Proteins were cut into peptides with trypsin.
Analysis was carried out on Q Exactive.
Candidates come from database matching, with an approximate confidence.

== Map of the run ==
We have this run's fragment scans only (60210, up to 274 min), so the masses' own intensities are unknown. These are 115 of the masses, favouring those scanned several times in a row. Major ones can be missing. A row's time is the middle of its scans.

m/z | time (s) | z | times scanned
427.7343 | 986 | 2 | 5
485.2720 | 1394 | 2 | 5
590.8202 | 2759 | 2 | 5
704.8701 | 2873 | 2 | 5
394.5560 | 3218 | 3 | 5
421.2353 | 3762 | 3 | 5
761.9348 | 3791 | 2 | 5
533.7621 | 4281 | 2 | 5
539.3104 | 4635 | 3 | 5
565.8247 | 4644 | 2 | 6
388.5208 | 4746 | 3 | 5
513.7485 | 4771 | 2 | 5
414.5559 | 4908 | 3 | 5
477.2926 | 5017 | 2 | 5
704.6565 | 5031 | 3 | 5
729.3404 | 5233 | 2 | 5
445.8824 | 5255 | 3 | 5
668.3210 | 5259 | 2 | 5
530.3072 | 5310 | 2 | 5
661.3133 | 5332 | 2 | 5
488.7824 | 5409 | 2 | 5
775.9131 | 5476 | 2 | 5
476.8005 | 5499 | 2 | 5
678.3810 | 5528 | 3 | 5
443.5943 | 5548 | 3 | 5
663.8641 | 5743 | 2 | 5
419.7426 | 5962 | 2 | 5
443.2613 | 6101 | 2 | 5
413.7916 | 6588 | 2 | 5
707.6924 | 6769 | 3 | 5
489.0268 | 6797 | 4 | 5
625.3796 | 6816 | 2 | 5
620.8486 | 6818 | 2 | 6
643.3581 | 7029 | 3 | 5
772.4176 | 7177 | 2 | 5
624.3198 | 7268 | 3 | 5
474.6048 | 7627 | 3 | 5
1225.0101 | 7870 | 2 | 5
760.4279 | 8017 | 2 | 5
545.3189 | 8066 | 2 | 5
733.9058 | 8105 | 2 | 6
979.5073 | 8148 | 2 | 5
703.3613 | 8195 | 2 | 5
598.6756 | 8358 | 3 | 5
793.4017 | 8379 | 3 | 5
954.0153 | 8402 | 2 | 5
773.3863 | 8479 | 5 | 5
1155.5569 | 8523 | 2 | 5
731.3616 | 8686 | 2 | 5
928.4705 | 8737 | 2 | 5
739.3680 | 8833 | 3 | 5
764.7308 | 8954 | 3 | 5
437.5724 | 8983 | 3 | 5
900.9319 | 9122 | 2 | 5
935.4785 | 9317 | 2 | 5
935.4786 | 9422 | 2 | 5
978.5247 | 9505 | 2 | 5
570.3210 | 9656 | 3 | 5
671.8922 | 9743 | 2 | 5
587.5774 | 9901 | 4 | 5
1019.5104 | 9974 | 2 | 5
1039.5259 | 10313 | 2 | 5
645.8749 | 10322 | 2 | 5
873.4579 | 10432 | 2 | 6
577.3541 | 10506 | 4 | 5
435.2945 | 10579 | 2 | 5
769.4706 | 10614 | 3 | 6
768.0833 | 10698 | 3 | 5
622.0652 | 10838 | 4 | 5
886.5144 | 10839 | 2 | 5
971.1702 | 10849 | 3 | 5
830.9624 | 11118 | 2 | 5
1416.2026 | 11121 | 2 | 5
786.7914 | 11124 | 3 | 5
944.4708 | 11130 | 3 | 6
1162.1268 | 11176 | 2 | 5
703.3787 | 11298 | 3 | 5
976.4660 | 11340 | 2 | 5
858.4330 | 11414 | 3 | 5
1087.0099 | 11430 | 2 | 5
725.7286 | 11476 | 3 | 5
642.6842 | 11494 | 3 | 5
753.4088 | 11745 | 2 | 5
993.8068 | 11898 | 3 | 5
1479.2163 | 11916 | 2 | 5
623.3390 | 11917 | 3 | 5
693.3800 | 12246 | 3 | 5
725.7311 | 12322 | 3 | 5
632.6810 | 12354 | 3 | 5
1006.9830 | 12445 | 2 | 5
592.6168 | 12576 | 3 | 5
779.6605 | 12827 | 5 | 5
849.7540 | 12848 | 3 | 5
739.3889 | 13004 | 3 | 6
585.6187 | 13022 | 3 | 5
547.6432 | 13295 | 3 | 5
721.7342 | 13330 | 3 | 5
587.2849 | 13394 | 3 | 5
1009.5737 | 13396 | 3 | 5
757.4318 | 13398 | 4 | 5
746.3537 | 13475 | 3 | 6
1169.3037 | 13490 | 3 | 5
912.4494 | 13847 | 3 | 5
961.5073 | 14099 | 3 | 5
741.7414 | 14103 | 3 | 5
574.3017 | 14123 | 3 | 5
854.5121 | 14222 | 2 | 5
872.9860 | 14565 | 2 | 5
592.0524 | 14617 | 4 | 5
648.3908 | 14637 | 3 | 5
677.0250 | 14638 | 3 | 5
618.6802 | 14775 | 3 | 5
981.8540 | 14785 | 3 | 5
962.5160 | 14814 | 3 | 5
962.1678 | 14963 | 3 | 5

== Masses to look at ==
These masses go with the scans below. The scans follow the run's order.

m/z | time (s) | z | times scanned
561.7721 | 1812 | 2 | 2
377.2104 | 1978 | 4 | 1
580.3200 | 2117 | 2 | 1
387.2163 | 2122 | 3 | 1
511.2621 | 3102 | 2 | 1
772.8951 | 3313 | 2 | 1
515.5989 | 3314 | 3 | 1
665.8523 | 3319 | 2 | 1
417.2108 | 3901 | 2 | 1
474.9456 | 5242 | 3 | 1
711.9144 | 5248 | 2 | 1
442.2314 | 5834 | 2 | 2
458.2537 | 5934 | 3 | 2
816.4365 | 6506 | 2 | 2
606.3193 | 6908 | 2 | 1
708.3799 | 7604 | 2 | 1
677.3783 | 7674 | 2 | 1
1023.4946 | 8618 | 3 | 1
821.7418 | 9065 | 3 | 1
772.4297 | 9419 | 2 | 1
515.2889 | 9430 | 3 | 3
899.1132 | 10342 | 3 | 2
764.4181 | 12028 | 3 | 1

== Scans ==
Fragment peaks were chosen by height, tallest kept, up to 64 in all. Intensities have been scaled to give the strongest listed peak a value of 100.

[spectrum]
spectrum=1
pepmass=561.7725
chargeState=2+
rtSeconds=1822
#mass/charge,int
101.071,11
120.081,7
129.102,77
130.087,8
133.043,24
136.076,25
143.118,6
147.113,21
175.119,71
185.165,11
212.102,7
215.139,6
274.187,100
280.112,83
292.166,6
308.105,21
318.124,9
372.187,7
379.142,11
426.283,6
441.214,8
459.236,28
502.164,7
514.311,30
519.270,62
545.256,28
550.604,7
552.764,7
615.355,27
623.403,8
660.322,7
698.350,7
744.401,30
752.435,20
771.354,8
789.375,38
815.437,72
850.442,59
Proposed sequence: C[Carbamidomethyl]FAETPNKR
Probability: 99%
Ions assigned:
120.081: F immonium
133.043: a1+
175.119: y1+
280.112: a2+
308.105: b2+
379.142: b3+
514.311: y4+
552.764: p-H2O++
615.355: y5+
744.401: y6+
815.437: y7+

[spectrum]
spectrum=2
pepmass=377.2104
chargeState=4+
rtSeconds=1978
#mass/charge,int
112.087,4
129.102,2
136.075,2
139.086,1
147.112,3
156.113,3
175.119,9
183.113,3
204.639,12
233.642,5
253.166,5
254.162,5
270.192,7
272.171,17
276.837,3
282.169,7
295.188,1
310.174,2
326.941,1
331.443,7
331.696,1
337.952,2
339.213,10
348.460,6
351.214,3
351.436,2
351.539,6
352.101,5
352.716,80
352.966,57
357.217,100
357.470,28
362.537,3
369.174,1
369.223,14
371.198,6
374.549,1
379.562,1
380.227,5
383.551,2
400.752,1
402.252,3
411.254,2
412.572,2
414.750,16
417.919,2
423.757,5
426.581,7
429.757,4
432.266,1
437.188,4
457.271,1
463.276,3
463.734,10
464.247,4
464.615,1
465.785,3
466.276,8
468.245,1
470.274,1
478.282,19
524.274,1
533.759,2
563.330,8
Proposed sequence: no peptide assigned

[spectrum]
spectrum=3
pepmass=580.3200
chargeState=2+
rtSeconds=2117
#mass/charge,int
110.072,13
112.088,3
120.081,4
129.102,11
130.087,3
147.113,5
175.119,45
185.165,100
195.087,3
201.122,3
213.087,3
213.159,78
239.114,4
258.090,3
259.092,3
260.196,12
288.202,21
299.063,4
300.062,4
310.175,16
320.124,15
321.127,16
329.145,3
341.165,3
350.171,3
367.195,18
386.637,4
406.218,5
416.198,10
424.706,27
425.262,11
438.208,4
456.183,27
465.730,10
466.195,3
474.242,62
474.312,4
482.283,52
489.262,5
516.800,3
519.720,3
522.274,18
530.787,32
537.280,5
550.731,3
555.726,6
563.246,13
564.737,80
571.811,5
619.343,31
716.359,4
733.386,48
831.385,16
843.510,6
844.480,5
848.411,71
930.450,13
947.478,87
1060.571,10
Proposed sequence: VLVDNHGHLR
Probability: 99%
Ions assigned:
110.072: H immonium
112.088: R-NH3 immonium
175.119: y1+
185.165: a2+
195.087: int(HG)
213.159: b2+
288.202: y2+
310.175: y5++
329.145: int(VDN)
367.195: y6++
416.198: y7-NH3++
424.706: y7++
425.262: y3+
465.730: y8-NH3++
474.242: y8++
482.283: y4+
522.274: y9-NH3++
530.787: y9++
571.811: p-NH3++
619.343: y5+
716.359: y6-NH3+
733.386: y6+
831.385: y7-NH3+
848.411: y7+
930.450: y8-NH3+
947.478: y8+
1060.571: y9+

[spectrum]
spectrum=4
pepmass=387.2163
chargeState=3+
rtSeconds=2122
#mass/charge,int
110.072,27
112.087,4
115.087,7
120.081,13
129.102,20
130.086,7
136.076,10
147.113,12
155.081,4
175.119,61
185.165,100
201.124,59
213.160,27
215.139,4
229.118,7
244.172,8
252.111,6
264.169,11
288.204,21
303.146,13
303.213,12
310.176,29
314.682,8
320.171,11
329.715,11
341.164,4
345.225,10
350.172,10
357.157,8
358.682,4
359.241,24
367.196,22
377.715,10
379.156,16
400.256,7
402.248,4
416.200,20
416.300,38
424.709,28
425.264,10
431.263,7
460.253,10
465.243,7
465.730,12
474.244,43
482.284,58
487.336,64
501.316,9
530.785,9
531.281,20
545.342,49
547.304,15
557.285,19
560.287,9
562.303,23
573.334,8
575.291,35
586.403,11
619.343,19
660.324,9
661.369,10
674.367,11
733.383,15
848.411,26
The same neutral mass as scan 3, in a different charge state and at about the same time. The peaks in common include scan 3's y5+, y5++, y6+, y6++, y7+, y7++, y8++ and y9++.
Proposed sequence: VLVDNHGHLR
Probability: 99%
Ions assigned:
110.072: H immonium
112.087: R-NH3 immonium
175.119: y1+
185.165: a2+
213.160: b2+
252.111: int(NH)
288.204: y2+
310.176: y5++
358.682: y6-NH3++
367.196: y6++
416.200: y7-NH3++
424.709: y7++
425.264: y3+
465.243: y8-H2O++
465.730: y8-NH3++
474.244: y8++
482.284: y4+
530.785: y9++
619.343: y5+
733.383: y6+
848.411: y7+

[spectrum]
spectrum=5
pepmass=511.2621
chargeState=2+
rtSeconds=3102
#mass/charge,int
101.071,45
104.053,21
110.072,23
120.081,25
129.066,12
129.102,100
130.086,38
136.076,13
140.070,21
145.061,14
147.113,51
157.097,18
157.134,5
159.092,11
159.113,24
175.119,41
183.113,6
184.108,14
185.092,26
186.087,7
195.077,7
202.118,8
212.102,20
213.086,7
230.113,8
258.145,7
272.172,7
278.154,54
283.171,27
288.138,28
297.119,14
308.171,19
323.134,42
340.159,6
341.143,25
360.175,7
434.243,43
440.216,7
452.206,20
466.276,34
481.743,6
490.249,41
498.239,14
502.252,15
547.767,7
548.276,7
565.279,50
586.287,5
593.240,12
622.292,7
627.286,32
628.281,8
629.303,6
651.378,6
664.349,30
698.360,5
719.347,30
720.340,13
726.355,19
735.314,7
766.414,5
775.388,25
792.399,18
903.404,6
Proposed sequence: QTQVMGVMK
Probability: 99%
Ions assigned:
101.071: a1+
104.053: M immonium
129.102: y1-H2O+
130.086: y1-NH3+
147.113: y1+
157.097: int(GV)
202.118: a2+
212.102: b2-H2O+
213.086: b2-NH3+
230.113: b2+
278.154: y2+
288.138: int(VMG)
340.159: b3-H2O+
341.143: b3-NH3+
434.243: y4+
440.216: b4-NH3+
502.252: p-H2O++
565.279: y5+
627.286: b6-H2O+
628.281: b6-NH3+
664.349: y6+
726.355: b7-H2O+
775.388: y7-NH3+
792.399: y7+

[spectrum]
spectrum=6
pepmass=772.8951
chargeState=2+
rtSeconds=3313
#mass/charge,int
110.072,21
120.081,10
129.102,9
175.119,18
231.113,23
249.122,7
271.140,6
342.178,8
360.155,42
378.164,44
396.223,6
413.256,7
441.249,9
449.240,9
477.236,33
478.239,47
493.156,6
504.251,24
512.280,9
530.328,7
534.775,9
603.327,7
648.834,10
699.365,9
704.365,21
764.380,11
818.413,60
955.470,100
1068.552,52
Proposed sequence: FTEVIHNTVSQGGR
Probability: 99%
Ions assigned:
110.072: H immonium
120.081: F immonium
175.119: y1+
231.113: b2-H2O+
249.122: b2+
360.155: b3-H2O+
378.164: b3+
449.240: a4+
477.236: b4+
478.239: y9++
504.251: y5+
534.775: y10++
603.327: y6+
648.834: y12++
699.365: y13++
704.365: y7+
764.380: p-NH3++
818.413: y8+
955.470: y9+
1068.552: y10+

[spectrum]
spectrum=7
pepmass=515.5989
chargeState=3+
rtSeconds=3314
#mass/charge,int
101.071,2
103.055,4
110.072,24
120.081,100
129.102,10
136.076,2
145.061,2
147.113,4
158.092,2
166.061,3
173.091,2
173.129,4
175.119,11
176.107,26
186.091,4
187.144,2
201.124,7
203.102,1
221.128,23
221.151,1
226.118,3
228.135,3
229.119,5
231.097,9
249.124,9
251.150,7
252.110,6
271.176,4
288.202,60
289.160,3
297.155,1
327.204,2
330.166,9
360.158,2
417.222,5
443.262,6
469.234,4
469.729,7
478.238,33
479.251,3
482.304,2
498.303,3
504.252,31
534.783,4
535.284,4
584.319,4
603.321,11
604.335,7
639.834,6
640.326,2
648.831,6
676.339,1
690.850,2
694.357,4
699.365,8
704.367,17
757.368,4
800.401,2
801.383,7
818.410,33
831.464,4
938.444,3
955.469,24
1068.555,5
Same neutral mass as scan 6, in a different charge state and at about the same time. Shared peaks include that scan's y7+, y8+, y9+, y9++, y10+, y10++, y12++ and y13++.
Proposed sequence: FTEVIHNTVSQGGR
Probability: 99%
Ions assigned:
101.071: Q immonium
110.072: H immonium
120.081: F immonium
158.092: y1-NH3+
173.129: int(TV-CO)
175.119: y1+
201.124: int(TV)
203.102: int(TE-CO)
221.128: a2+
229.119: int(EV)
231.097: int(TE)
249.124: b2+
251.150: int(IH)
252.110: int(HN)
289.160: y3+
330.166: int(TEV)
360.158: b3-H2O+
417.222: y4+
469.234: y9-H2O++
469.729: y9-NH3++
478.238: y9++
504.252: y5+
534.783: y10++
535.284: y10++ M+1
584.319: y11++
603.321: y6+
639.834: y12-H2O++
640.326: y12-NH3++
648.831: y12++
690.850: y13-NH3++
699.365: y13++
704.367: y7+
800.401: y8-H2O+
801.383: y8-NH3+
818.410: y8+
938.444: y9-NH3+
955.469: y9+
1068.555: y10+

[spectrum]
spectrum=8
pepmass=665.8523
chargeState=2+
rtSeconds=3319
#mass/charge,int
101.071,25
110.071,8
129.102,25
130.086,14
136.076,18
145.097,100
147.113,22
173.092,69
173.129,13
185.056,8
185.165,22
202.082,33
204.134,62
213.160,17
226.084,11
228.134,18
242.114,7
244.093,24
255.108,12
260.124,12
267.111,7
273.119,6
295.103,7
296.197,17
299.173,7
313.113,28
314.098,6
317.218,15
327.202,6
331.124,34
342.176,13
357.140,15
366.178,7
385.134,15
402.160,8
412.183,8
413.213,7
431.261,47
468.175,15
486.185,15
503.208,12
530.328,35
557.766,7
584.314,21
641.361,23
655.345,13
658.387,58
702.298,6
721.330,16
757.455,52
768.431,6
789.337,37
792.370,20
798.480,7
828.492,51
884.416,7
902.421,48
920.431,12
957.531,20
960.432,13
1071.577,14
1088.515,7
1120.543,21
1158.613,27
Proposed sequence: TASNEAVQVNIGK
Probability: 99%
Ions assigned:
101.071: Q immonium
129.102: y1-H2O+
130.086: y1-NH3+
145.097: a2+
147.113: y1+
173.092: b2+
202.082: int(SN)
204.134: y2+
226.084: int(NE-H2O)
228.134: int(VQ)
242.114: b3-H2O+
244.093: int(NE)
255.108: int(ASN-H2O)
260.124: b3+
273.119: int(ASN)
299.173: int(AVQ)
313.113: int(SNE-H2O)
317.218: y3+
327.202: int(VQV)
331.124: int(SNE)
342.176: int(QVN)
357.140: b4-NH3+
402.160: int(ASNE)
431.261: y4+
486.185: b5-NH3+
503.208: b5+
530.328: y5+
641.361: y6-NH3+
658.387: y6+
757.455: y7+
828.492: y8+
957.531: y9+
1071.577: y10+
1158.613: y11+

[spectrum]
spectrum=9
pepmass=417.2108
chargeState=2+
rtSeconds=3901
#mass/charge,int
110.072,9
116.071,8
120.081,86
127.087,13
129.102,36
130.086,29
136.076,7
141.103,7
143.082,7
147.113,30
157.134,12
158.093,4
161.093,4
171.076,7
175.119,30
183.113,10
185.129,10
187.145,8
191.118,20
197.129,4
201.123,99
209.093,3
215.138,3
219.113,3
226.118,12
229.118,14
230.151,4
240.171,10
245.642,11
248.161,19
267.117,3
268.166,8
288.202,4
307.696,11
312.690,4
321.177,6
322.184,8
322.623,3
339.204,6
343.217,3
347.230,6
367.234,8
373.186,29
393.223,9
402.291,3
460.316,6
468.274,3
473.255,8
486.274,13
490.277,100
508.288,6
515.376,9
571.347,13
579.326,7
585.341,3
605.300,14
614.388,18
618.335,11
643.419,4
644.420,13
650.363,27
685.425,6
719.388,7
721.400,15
Proposed sequence: DLDPAFR
Probability: 80%
Also possible: another sequence or form (prob. 20%)
Ions assigned:
120.081: F immonium
158.093: y1-NH3+
175.119: y1+
191.118: int(AF-CO)
201.123: a2+
219.113: int(AF)
229.118: b2+
245.642: y4++
322.184: y2+
393.223: y3+
473.255: y4-NH3+
490.277: y4+
605.300: y5+

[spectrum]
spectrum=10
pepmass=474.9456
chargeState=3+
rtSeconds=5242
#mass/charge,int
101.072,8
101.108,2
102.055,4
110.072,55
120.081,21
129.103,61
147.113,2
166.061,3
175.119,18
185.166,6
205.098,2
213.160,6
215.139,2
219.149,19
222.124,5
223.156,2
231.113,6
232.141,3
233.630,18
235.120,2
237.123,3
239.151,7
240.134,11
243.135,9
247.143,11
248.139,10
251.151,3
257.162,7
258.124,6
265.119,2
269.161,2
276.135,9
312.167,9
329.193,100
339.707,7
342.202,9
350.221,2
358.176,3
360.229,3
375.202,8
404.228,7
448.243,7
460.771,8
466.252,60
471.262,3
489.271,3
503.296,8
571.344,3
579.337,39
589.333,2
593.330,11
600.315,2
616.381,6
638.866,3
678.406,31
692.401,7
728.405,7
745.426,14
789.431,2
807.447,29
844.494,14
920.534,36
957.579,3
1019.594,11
Proposed sequence: KQFVLEVLHPGR
Probability: 75%
Also possible: KQFVLEVIHPGR (prob. 20%)
Ions assigned for the leading candidate:
101.072: Q immonium
101.108: a1+
102.055: E immonium
110.072: H immonium
120.081: b2-H2O++
175.119: y1+
185.166: int(VL-CO)
213.160: int(VL)
215.139: int(LE-CO)
219.149: int(FV-CO)
223.156: int(LH-CO)
232.141: y2+
233.630: y4++
235.120: int(HP)
239.151: b2-H2O+
240.134: b2-NH3+
243.135: int(LE)
247.143: int(FV)
248.139: int(QF-CO)
251.151: int(LH)
257.162: b2+
276.135: int(QF)
312.167: y3-NH3+
329.193: y3+
339.707: y6++
342.202: int(VLE)
350.221: int(VLH)
360.229: int(FVL)
375.202: int(QFV)
404.228: b3+
448.243: y4-H2O+
460.771: y8++
466.252: y4+
489.271: int(FVLE)
503.296: b4+
579.337: y5+
616.381: b5+
638.866: y11-H2O++
678.406: y6+
728.405: b6-NH3+
745.426: b6+
789.431: y7-H2O+
807.447: y7+
844.494: b7+
920.534: y8+
957.579: b8+
1019.594: y9+

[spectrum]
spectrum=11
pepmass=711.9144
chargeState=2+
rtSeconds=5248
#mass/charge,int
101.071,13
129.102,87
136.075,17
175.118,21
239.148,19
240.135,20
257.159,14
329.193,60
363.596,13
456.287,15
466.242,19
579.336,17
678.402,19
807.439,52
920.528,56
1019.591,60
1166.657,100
Proposed sequence: KQFVLEVLHPGR
Probability: 75%
Also possible: KQFVLEVIHPGR (prob. 20%)
Ions assigned for the leading candidate:
101.071: Q immonium
175.118: y1+
239.148: b2-H2O+
240.135: b2-NH3+
257.159: b2+
329.193: y3+
579.336: y5+
678.402: y6+
807.439: y7+
920.528: y8+
1019.591: y9+
1166.657: y10+

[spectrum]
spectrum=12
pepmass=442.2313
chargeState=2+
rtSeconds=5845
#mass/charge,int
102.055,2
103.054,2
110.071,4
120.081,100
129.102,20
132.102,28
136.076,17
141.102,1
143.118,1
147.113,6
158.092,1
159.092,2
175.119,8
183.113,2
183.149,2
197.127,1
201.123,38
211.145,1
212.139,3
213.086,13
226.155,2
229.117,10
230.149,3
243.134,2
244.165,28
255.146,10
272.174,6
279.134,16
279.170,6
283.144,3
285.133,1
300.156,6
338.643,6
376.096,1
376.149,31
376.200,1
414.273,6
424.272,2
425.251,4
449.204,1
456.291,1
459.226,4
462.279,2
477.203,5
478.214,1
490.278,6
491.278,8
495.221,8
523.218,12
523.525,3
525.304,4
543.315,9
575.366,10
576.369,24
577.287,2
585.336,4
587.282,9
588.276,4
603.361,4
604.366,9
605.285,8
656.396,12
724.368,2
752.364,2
Proposed sequence: not identified

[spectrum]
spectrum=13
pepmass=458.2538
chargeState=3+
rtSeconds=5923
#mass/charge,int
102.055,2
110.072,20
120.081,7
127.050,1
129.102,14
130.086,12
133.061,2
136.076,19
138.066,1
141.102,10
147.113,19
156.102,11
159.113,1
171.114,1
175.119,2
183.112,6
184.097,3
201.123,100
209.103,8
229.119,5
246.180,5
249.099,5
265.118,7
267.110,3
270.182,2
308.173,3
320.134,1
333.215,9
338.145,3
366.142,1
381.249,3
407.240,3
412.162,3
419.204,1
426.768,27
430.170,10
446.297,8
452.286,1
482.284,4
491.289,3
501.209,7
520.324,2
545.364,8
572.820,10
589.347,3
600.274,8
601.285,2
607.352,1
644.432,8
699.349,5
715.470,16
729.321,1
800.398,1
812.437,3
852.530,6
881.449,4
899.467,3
Proposed sequence: DIYEHAVVLSVK
Probability: 99%
Ions assigned:
102.055: E immonium
110.072: H immonium
129.102: y1-H2O+
130.086: y1-NH3+
136.076: Y immonium
147.113: y1+
171.114: int(AV)
201.123: a2+
209.103: int(HA)
229.119: b2+
246.180: y2+
249.099: int(EH-H2O)
267.110: int(EH)
270.182: int(AVV)
308.173: int(HAV)
320.134: int(EHA-H2O)
333.215: y3+
338.145: int(EHA)
407.240: int(HAVV)
412.162: int(YEH-H2O)
426.768: y8++
430.170: int(YEH)
446.297: y4+
482.284: y9-H2O++
491.289: y9++
501.209: int(YEHA)
545.364: y5+
572.820: y10++
644.432: y6+
715.470: y7+
729.321: b6+
852.530: y8+

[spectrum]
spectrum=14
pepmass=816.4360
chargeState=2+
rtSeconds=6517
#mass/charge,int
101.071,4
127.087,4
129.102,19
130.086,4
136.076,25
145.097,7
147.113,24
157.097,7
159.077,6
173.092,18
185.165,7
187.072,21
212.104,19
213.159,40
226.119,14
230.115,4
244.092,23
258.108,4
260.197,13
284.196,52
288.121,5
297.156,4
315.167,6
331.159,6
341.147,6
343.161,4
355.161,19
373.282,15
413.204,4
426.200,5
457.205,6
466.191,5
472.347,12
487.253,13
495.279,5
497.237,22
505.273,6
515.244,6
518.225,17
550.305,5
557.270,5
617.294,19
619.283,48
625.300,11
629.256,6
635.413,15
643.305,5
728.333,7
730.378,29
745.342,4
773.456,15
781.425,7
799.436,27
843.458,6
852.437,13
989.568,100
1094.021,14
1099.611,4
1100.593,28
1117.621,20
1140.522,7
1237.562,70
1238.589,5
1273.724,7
Proposed sequence: none found

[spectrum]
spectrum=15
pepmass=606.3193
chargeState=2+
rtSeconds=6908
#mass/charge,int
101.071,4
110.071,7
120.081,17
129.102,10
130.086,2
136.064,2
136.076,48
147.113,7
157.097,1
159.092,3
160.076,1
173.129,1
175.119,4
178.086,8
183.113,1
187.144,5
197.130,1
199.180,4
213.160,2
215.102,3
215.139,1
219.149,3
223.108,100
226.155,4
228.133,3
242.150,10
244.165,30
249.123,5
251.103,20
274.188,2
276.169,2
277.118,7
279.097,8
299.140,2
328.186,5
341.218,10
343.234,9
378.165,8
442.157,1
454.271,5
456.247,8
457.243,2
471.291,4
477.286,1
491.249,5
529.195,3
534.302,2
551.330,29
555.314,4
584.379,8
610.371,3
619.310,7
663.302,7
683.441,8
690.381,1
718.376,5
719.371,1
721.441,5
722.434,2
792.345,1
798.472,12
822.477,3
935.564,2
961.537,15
Proposed sequence: SYYDVLQVPK
Probability: 99%
Ions assigned:
101.071: Q immonium
129.102: y1-H2O+
130.086: y1-NH3+
136.076: Y immonium
147.113: y1+
197.130: int(VP)
213.160: int(VL)
215.102: int(DV)
223.108: a2+
226.155: y2-H2O+
228.133: int(QV)
242.150: int(LQ)
244.165: y2+
251.103: b2+
279.097: int(YD)
328.186: int(DVL)
341.218: int(VLQ)
343.234: y3+
378.165: int(YDV)
454.271: y4-NH3+
456.247: int(DVLQ)
471.291: y4+
491.249: int(YDVL)
529.195: b4+
584.379: y5+
683.441: y6+
798.472: y7+
961.537: y8+

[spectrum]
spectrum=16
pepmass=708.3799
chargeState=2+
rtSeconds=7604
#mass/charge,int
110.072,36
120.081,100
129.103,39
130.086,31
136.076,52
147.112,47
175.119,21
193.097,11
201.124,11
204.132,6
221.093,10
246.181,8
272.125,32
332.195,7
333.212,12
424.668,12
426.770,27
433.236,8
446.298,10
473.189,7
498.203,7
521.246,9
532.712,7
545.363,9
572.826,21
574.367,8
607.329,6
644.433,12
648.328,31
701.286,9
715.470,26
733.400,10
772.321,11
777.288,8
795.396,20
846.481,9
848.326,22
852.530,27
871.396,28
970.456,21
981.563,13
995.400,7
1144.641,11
Relative to scan 13, this peptide measures about 43.01 Da heavier. Shared peaks include scan 13's y3+, y4+, y5+, y6+, y7+, y8+, y8++ and y10++. Shifted by that mass: that scan's b2+ to 272.125, b6+ to 772.321.
Proposed sequence: [Carbamyl]-DIYEHAVVLSVK
Probability: 80%
Also possible: another sequence or form (prob. 20%)
Ions assigned:
110.072: H immonium
129.103: y1-H2O+
130.086: y1-NH3+
136.076: Y immonium
147.112: y1+
201.124: int(LS)
246.181: y2+
272.125: b2+
333.212: y3+
426.770: y8++
446.298: y4+
545.363: y5+
572.826: y10++
644.433: y6+
701.286: b5+
715.470: y7+
772.321: b6+
852.530: y8+
871.396: b7+
970.456: b8+
981.563: y9+
1144.641: y10+

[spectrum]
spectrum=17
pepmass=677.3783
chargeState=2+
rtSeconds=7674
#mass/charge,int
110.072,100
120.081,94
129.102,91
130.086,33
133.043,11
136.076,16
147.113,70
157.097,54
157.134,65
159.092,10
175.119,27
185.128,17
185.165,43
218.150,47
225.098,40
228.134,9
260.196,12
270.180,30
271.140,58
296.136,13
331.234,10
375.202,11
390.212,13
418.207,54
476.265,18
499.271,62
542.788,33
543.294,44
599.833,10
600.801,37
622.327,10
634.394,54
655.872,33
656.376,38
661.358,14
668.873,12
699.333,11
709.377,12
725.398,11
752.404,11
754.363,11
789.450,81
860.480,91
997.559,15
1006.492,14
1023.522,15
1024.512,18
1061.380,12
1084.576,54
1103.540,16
Proposed sequence: [Carbamyl]-LISHAGSLSNLAK
Probability: 85%
Also possible: another sequence or form (prob. 15%)
Ions assigned:
110.072: H immonium
129.102: a1+
130.086: y1-NH3+
147.113: y1+
157.097: b1+
157.134: int(LA-CO)
185.128: int(LA)
218.150: y2+
225.098: int(SH)
228.134: int(NL)
270.180: b2+
296.136: int(SHA)
331.234: y3+
476.265: b4-H2O+
499.271: y10++
542.788: y11++
543.294: y11++ M+1
622.327: b6+
668.873: p-NH3++
709.377: b7+
789.450: y8+
860.480: y9+
997.559: y10+
1006.492: b10-NH3+
1023.522: b10+
1084.576: y11+

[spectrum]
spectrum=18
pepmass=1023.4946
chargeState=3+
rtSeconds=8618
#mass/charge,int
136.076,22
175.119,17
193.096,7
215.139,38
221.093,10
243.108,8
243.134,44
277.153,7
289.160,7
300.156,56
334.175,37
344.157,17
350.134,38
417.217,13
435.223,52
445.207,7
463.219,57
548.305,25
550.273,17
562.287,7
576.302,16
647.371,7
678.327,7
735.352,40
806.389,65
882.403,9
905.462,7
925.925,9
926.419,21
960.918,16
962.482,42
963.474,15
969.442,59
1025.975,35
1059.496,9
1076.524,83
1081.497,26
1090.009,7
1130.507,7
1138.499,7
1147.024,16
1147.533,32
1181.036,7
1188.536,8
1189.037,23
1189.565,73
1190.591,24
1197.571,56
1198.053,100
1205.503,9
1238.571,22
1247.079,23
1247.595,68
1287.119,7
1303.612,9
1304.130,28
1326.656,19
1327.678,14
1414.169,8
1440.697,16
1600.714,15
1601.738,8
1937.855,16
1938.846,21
Proposed sequence: LEGYLVTNQISSYC[Carbamidomethyl]NHINGVAGQNFNR
Probability: 99%
Ions assigned:
136.076: Y immonium
175.119: y1+
193.096: int(GY-CO)
215.139: a2+
221.093: int(GY)
243.108: int(NQ)
243.134: b2+
277.153: int(YL)
289.160: y2+
300.156: b3+
334.175: int(GYL)
344.157: int(TNQ)
350.134: int(EGY)
435.223: a4+
445.207: b4-H2O+
463.219: b4+
548.305: a5+
550.273: y4+
576.302: b5+
678.327: y5+
735.352: y6+
806.389: y7+
882.403: y15++
905.462: y8+
925.925: y16++
960.918: y17-NH3++
962.482: y9+
969.442: y17++
1025.975: y18++
1059.496: y10-NH3+
1076.524: y10+
1081.497: y19-NH3++
1090.009: y19++
1138.499: y20-NH3++
1147.024: y20++
1147.533: y20++ M+1
1188.536: y21-H2O++
1189.037: y21-NH3++
1197.571: y21++
1238.571: y22-NH3++
1247.079: y22++
1303.612: y23++
1326.656: y12+
1440.697: y13+
1600.714: y14+
1937.855: y17+
1938.846: y17+ M+1

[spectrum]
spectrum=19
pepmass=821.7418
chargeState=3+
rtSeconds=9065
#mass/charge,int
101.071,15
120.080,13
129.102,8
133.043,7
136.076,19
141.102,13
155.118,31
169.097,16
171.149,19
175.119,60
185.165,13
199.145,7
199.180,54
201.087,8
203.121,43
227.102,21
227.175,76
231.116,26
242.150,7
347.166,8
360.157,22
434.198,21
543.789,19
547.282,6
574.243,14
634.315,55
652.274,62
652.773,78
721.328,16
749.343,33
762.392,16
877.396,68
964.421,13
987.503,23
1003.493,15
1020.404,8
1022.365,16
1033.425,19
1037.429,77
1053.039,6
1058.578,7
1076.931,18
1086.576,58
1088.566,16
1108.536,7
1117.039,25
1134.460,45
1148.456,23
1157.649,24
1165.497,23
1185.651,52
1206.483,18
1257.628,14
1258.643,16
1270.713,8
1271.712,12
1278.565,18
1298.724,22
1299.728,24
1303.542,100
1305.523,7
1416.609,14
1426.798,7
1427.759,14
Proposed sequence: VMEVFRPGAVVLQC[Carbamidomethyl]GADSLSGDR
Probability: 99%
Ions assigned:
101.071: Q immonium
120.080: F immonium
133.043: C(cam) immonium
171.149: int(VV-CO)
175.119: y1+
199.145: int(VV)
203.121: a2+
231.116: b2+
242.150: int(LQ)
347.166: y3+
360.157: b3+
434.198: y4+
543.789: b10++
547.282: y5+
574.243: y11-H2O++
634.315: y6+
749.343: y7+
762.392: b6+
877.396: y9+
987.503: b9+
1020.404: y10-NH3+
1037.429: y10+
1058.578: a10+
1086.576: b10+
1108.536: y21-NH3++
1117.039: y21++
1148.456: y11-NH3+
1157.649: a11+
1165.497: y11+
1185.651: b11+
1278.565: y12+
1298.724: b12+
1299.728: b12+ M+1
1426.798: b13+

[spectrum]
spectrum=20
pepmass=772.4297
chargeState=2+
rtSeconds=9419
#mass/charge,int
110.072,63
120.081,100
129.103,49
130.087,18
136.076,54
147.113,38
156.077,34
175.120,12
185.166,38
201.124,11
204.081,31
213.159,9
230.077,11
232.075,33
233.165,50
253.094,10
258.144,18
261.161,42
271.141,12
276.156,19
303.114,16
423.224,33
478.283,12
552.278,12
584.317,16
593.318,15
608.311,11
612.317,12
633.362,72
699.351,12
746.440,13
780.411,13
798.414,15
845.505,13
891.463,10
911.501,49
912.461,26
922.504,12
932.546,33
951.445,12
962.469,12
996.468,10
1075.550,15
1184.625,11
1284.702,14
Proposed sequence: FLVDHSVLPLFEK
Probability: 99%
Ions assigned:
110.072: H immonium
120.081: F immonium
129.103: y1-H2O+
130.087: y1-NH3+
147.113: y1+
185.166: int(LV-CO)
213.159: int(LV)
233.165: a2+
253.094: int(DH)
258.144: y2-H2O+
261.161: b2+
276.156: y2+
423.224: y3+
584.317: y10-NH3++
612.317: b5+
633.362: y5+
699.351: b6+
746.440: y6+
780.411: b7-H2O+
798.414: b7+
845.505: y7+
911.501: b8+
932.546: y8+
1184.625: y10+

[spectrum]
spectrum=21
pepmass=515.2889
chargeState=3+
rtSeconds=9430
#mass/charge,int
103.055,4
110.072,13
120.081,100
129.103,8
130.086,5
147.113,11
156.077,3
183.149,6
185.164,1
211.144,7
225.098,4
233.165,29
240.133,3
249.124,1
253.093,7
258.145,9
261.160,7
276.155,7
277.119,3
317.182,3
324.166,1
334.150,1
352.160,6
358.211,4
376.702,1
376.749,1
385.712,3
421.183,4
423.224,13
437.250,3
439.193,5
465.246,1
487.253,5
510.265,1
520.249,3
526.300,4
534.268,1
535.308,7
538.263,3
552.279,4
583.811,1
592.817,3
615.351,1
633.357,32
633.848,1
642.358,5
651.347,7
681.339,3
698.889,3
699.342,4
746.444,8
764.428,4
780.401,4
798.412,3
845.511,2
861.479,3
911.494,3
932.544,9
The same neutral mass as scan 20, at another charge and at about the same time. Recurring here: scan 20's b8+, y1+, y2+, y3+, y5+, y6+, y7+ and y8+.
Proposed sequence: FLVDHSVLPLFEK
Probability: 99%
Ions assigned:
110.072: H immonium
120.081: F immonium
129.103: y1-H2O+
130.086: y1-NH3+
147.113: y1+
183.149: int(LP-CO)
211.144: int(LP)
225.098: int(HS)
233.165: a2+
249.124: int(FE-CO)
253.093: int(DH)
258.145: y2-H2O+
261.160: b2+
276.155: y2+
277.119: int(FE)
317.182: y5++
324.166: int(HSV)
352.160: int(VDH)
358.211: int(PLF)
423.224: y3+
437.250: int(HSVL)
439.193: int(VDHS)
465.246: int(LVDH)
487.253: int(PLFE)
526.300: y9-H2O++
535.308: y9++
583.811: y10-H2O++
592.817: y10++
615.351: y5-H2O+
633.357: y5+
633.848: y11-NH3++
642.358: y11++
681.339: b6-H2O+
698.889: y12++
699.342: b6+
746.444: y6+
780.401: b7-H2O+
798.412: b7+
845.511: y7+
911.494: b8+
932.544: y8+

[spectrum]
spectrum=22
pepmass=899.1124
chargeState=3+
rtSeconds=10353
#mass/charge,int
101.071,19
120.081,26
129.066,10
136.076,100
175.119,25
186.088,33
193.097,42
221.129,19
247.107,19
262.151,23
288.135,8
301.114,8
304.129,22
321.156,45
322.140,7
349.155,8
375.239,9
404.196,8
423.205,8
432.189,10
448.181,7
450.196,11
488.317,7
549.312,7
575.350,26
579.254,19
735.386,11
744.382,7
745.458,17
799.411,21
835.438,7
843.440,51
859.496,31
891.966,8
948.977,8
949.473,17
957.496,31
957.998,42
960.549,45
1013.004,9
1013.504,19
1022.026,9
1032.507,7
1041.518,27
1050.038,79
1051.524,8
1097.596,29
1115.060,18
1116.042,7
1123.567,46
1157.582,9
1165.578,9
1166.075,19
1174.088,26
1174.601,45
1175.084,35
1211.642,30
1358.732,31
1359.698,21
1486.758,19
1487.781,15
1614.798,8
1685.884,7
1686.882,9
Proposed sequence: GAGYTFGQDIAQQFNHTNGLSLISR
Probability: 99%
Ions assigned:
101.071: a2+
120.081: F immonium
129.066: b2+
136.076: Y immonium
175.119: y1+
186.088: b3+
262.151: y2+
301.114: int(GQD)
304.129: int(GYT-H2O)
321.156: a4+
322.140: int(GYT)
349.155: b4+
375.239: y3+
404.196: int(QQF)
432.189: b5-H2O+
448.181: int(FGQD)
450.196: b5+
488.317: y4+
549.312: y10++
575.350: y5+
579.254: b6-H2O+
735.386: y13-NH3++
745.458: y7+
799.411: y14-NH3++
843.440: y15++
859.496: y8+
948.977: y17-NH3++
949.473: y17-NH3++ M+1
957.496: y17++
957.998: y17++ M+1
960.549: y9+
1013.004: y18-NH3++
1013.504: y18-NH3++ M+1
1041.518: y19-NH3++
1050.038: y19++
1097.596: y10+
1115.060: y20-NH3++
1123.567: y20++
1165.578: y21-NH3++
1166.075: y21-NH3++ M+1
1174.088: y21++
1211.642: y11+
1358.732: y12+
1486.758: y13+
1685.884: y15+
1686.882: y15+ M+1

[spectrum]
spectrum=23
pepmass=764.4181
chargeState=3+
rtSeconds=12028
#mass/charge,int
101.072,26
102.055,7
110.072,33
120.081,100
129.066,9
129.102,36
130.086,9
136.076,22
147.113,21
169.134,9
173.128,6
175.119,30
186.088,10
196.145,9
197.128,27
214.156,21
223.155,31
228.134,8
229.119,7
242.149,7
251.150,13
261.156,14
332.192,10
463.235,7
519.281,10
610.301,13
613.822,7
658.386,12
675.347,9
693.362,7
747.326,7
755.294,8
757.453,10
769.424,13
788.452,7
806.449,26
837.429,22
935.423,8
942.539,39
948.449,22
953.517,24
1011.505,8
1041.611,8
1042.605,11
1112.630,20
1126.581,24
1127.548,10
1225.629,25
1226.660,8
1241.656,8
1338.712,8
Proposed sequence: unidentified

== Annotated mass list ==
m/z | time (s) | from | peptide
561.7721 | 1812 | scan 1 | C[Carbamidomethyl]FAETPNKR
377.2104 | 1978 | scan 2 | not assigned
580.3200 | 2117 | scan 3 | VLVDNHGHLR
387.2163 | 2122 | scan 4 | VLVDNHGHLR
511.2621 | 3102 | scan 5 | QTQVMGVMK
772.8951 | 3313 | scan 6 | FTEVIHNTVSQGGR
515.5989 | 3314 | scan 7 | FTEVIHNTVSQGGR
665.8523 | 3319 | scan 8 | TASNEAVQVNIGK
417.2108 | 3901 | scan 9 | DLDPAFR (uncertain)
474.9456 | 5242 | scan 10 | KQFVLEVLHPGR (I or L uncertain)
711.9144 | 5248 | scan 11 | KQFVLEVLHPGR (I or L uncertain)
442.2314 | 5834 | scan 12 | not assigned
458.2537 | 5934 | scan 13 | DIYEHAVVLSVK
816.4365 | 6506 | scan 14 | not assigned
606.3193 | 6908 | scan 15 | SYYDVLQVPK
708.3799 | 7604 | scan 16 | [Carbamyl]-DIYEHAVVLSVK (uncertain)
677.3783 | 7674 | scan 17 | [Carbamyl]-LISHAGSLSNLAK
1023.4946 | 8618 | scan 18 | LEGYLVTNQISSYC[Carbamidomethyl]NHINGVAGQNFNR
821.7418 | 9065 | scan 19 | VMEVFRPGAVVLQC[Carbamidomethyl]GADSLSGDR
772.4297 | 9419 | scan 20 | FLVDHSVLPLFEK
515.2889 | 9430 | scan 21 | FLVDHSVLPLFEK
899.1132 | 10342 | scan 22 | GAGYTFGQDIAQQFNHTNGLSLISR
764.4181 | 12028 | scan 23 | not assigned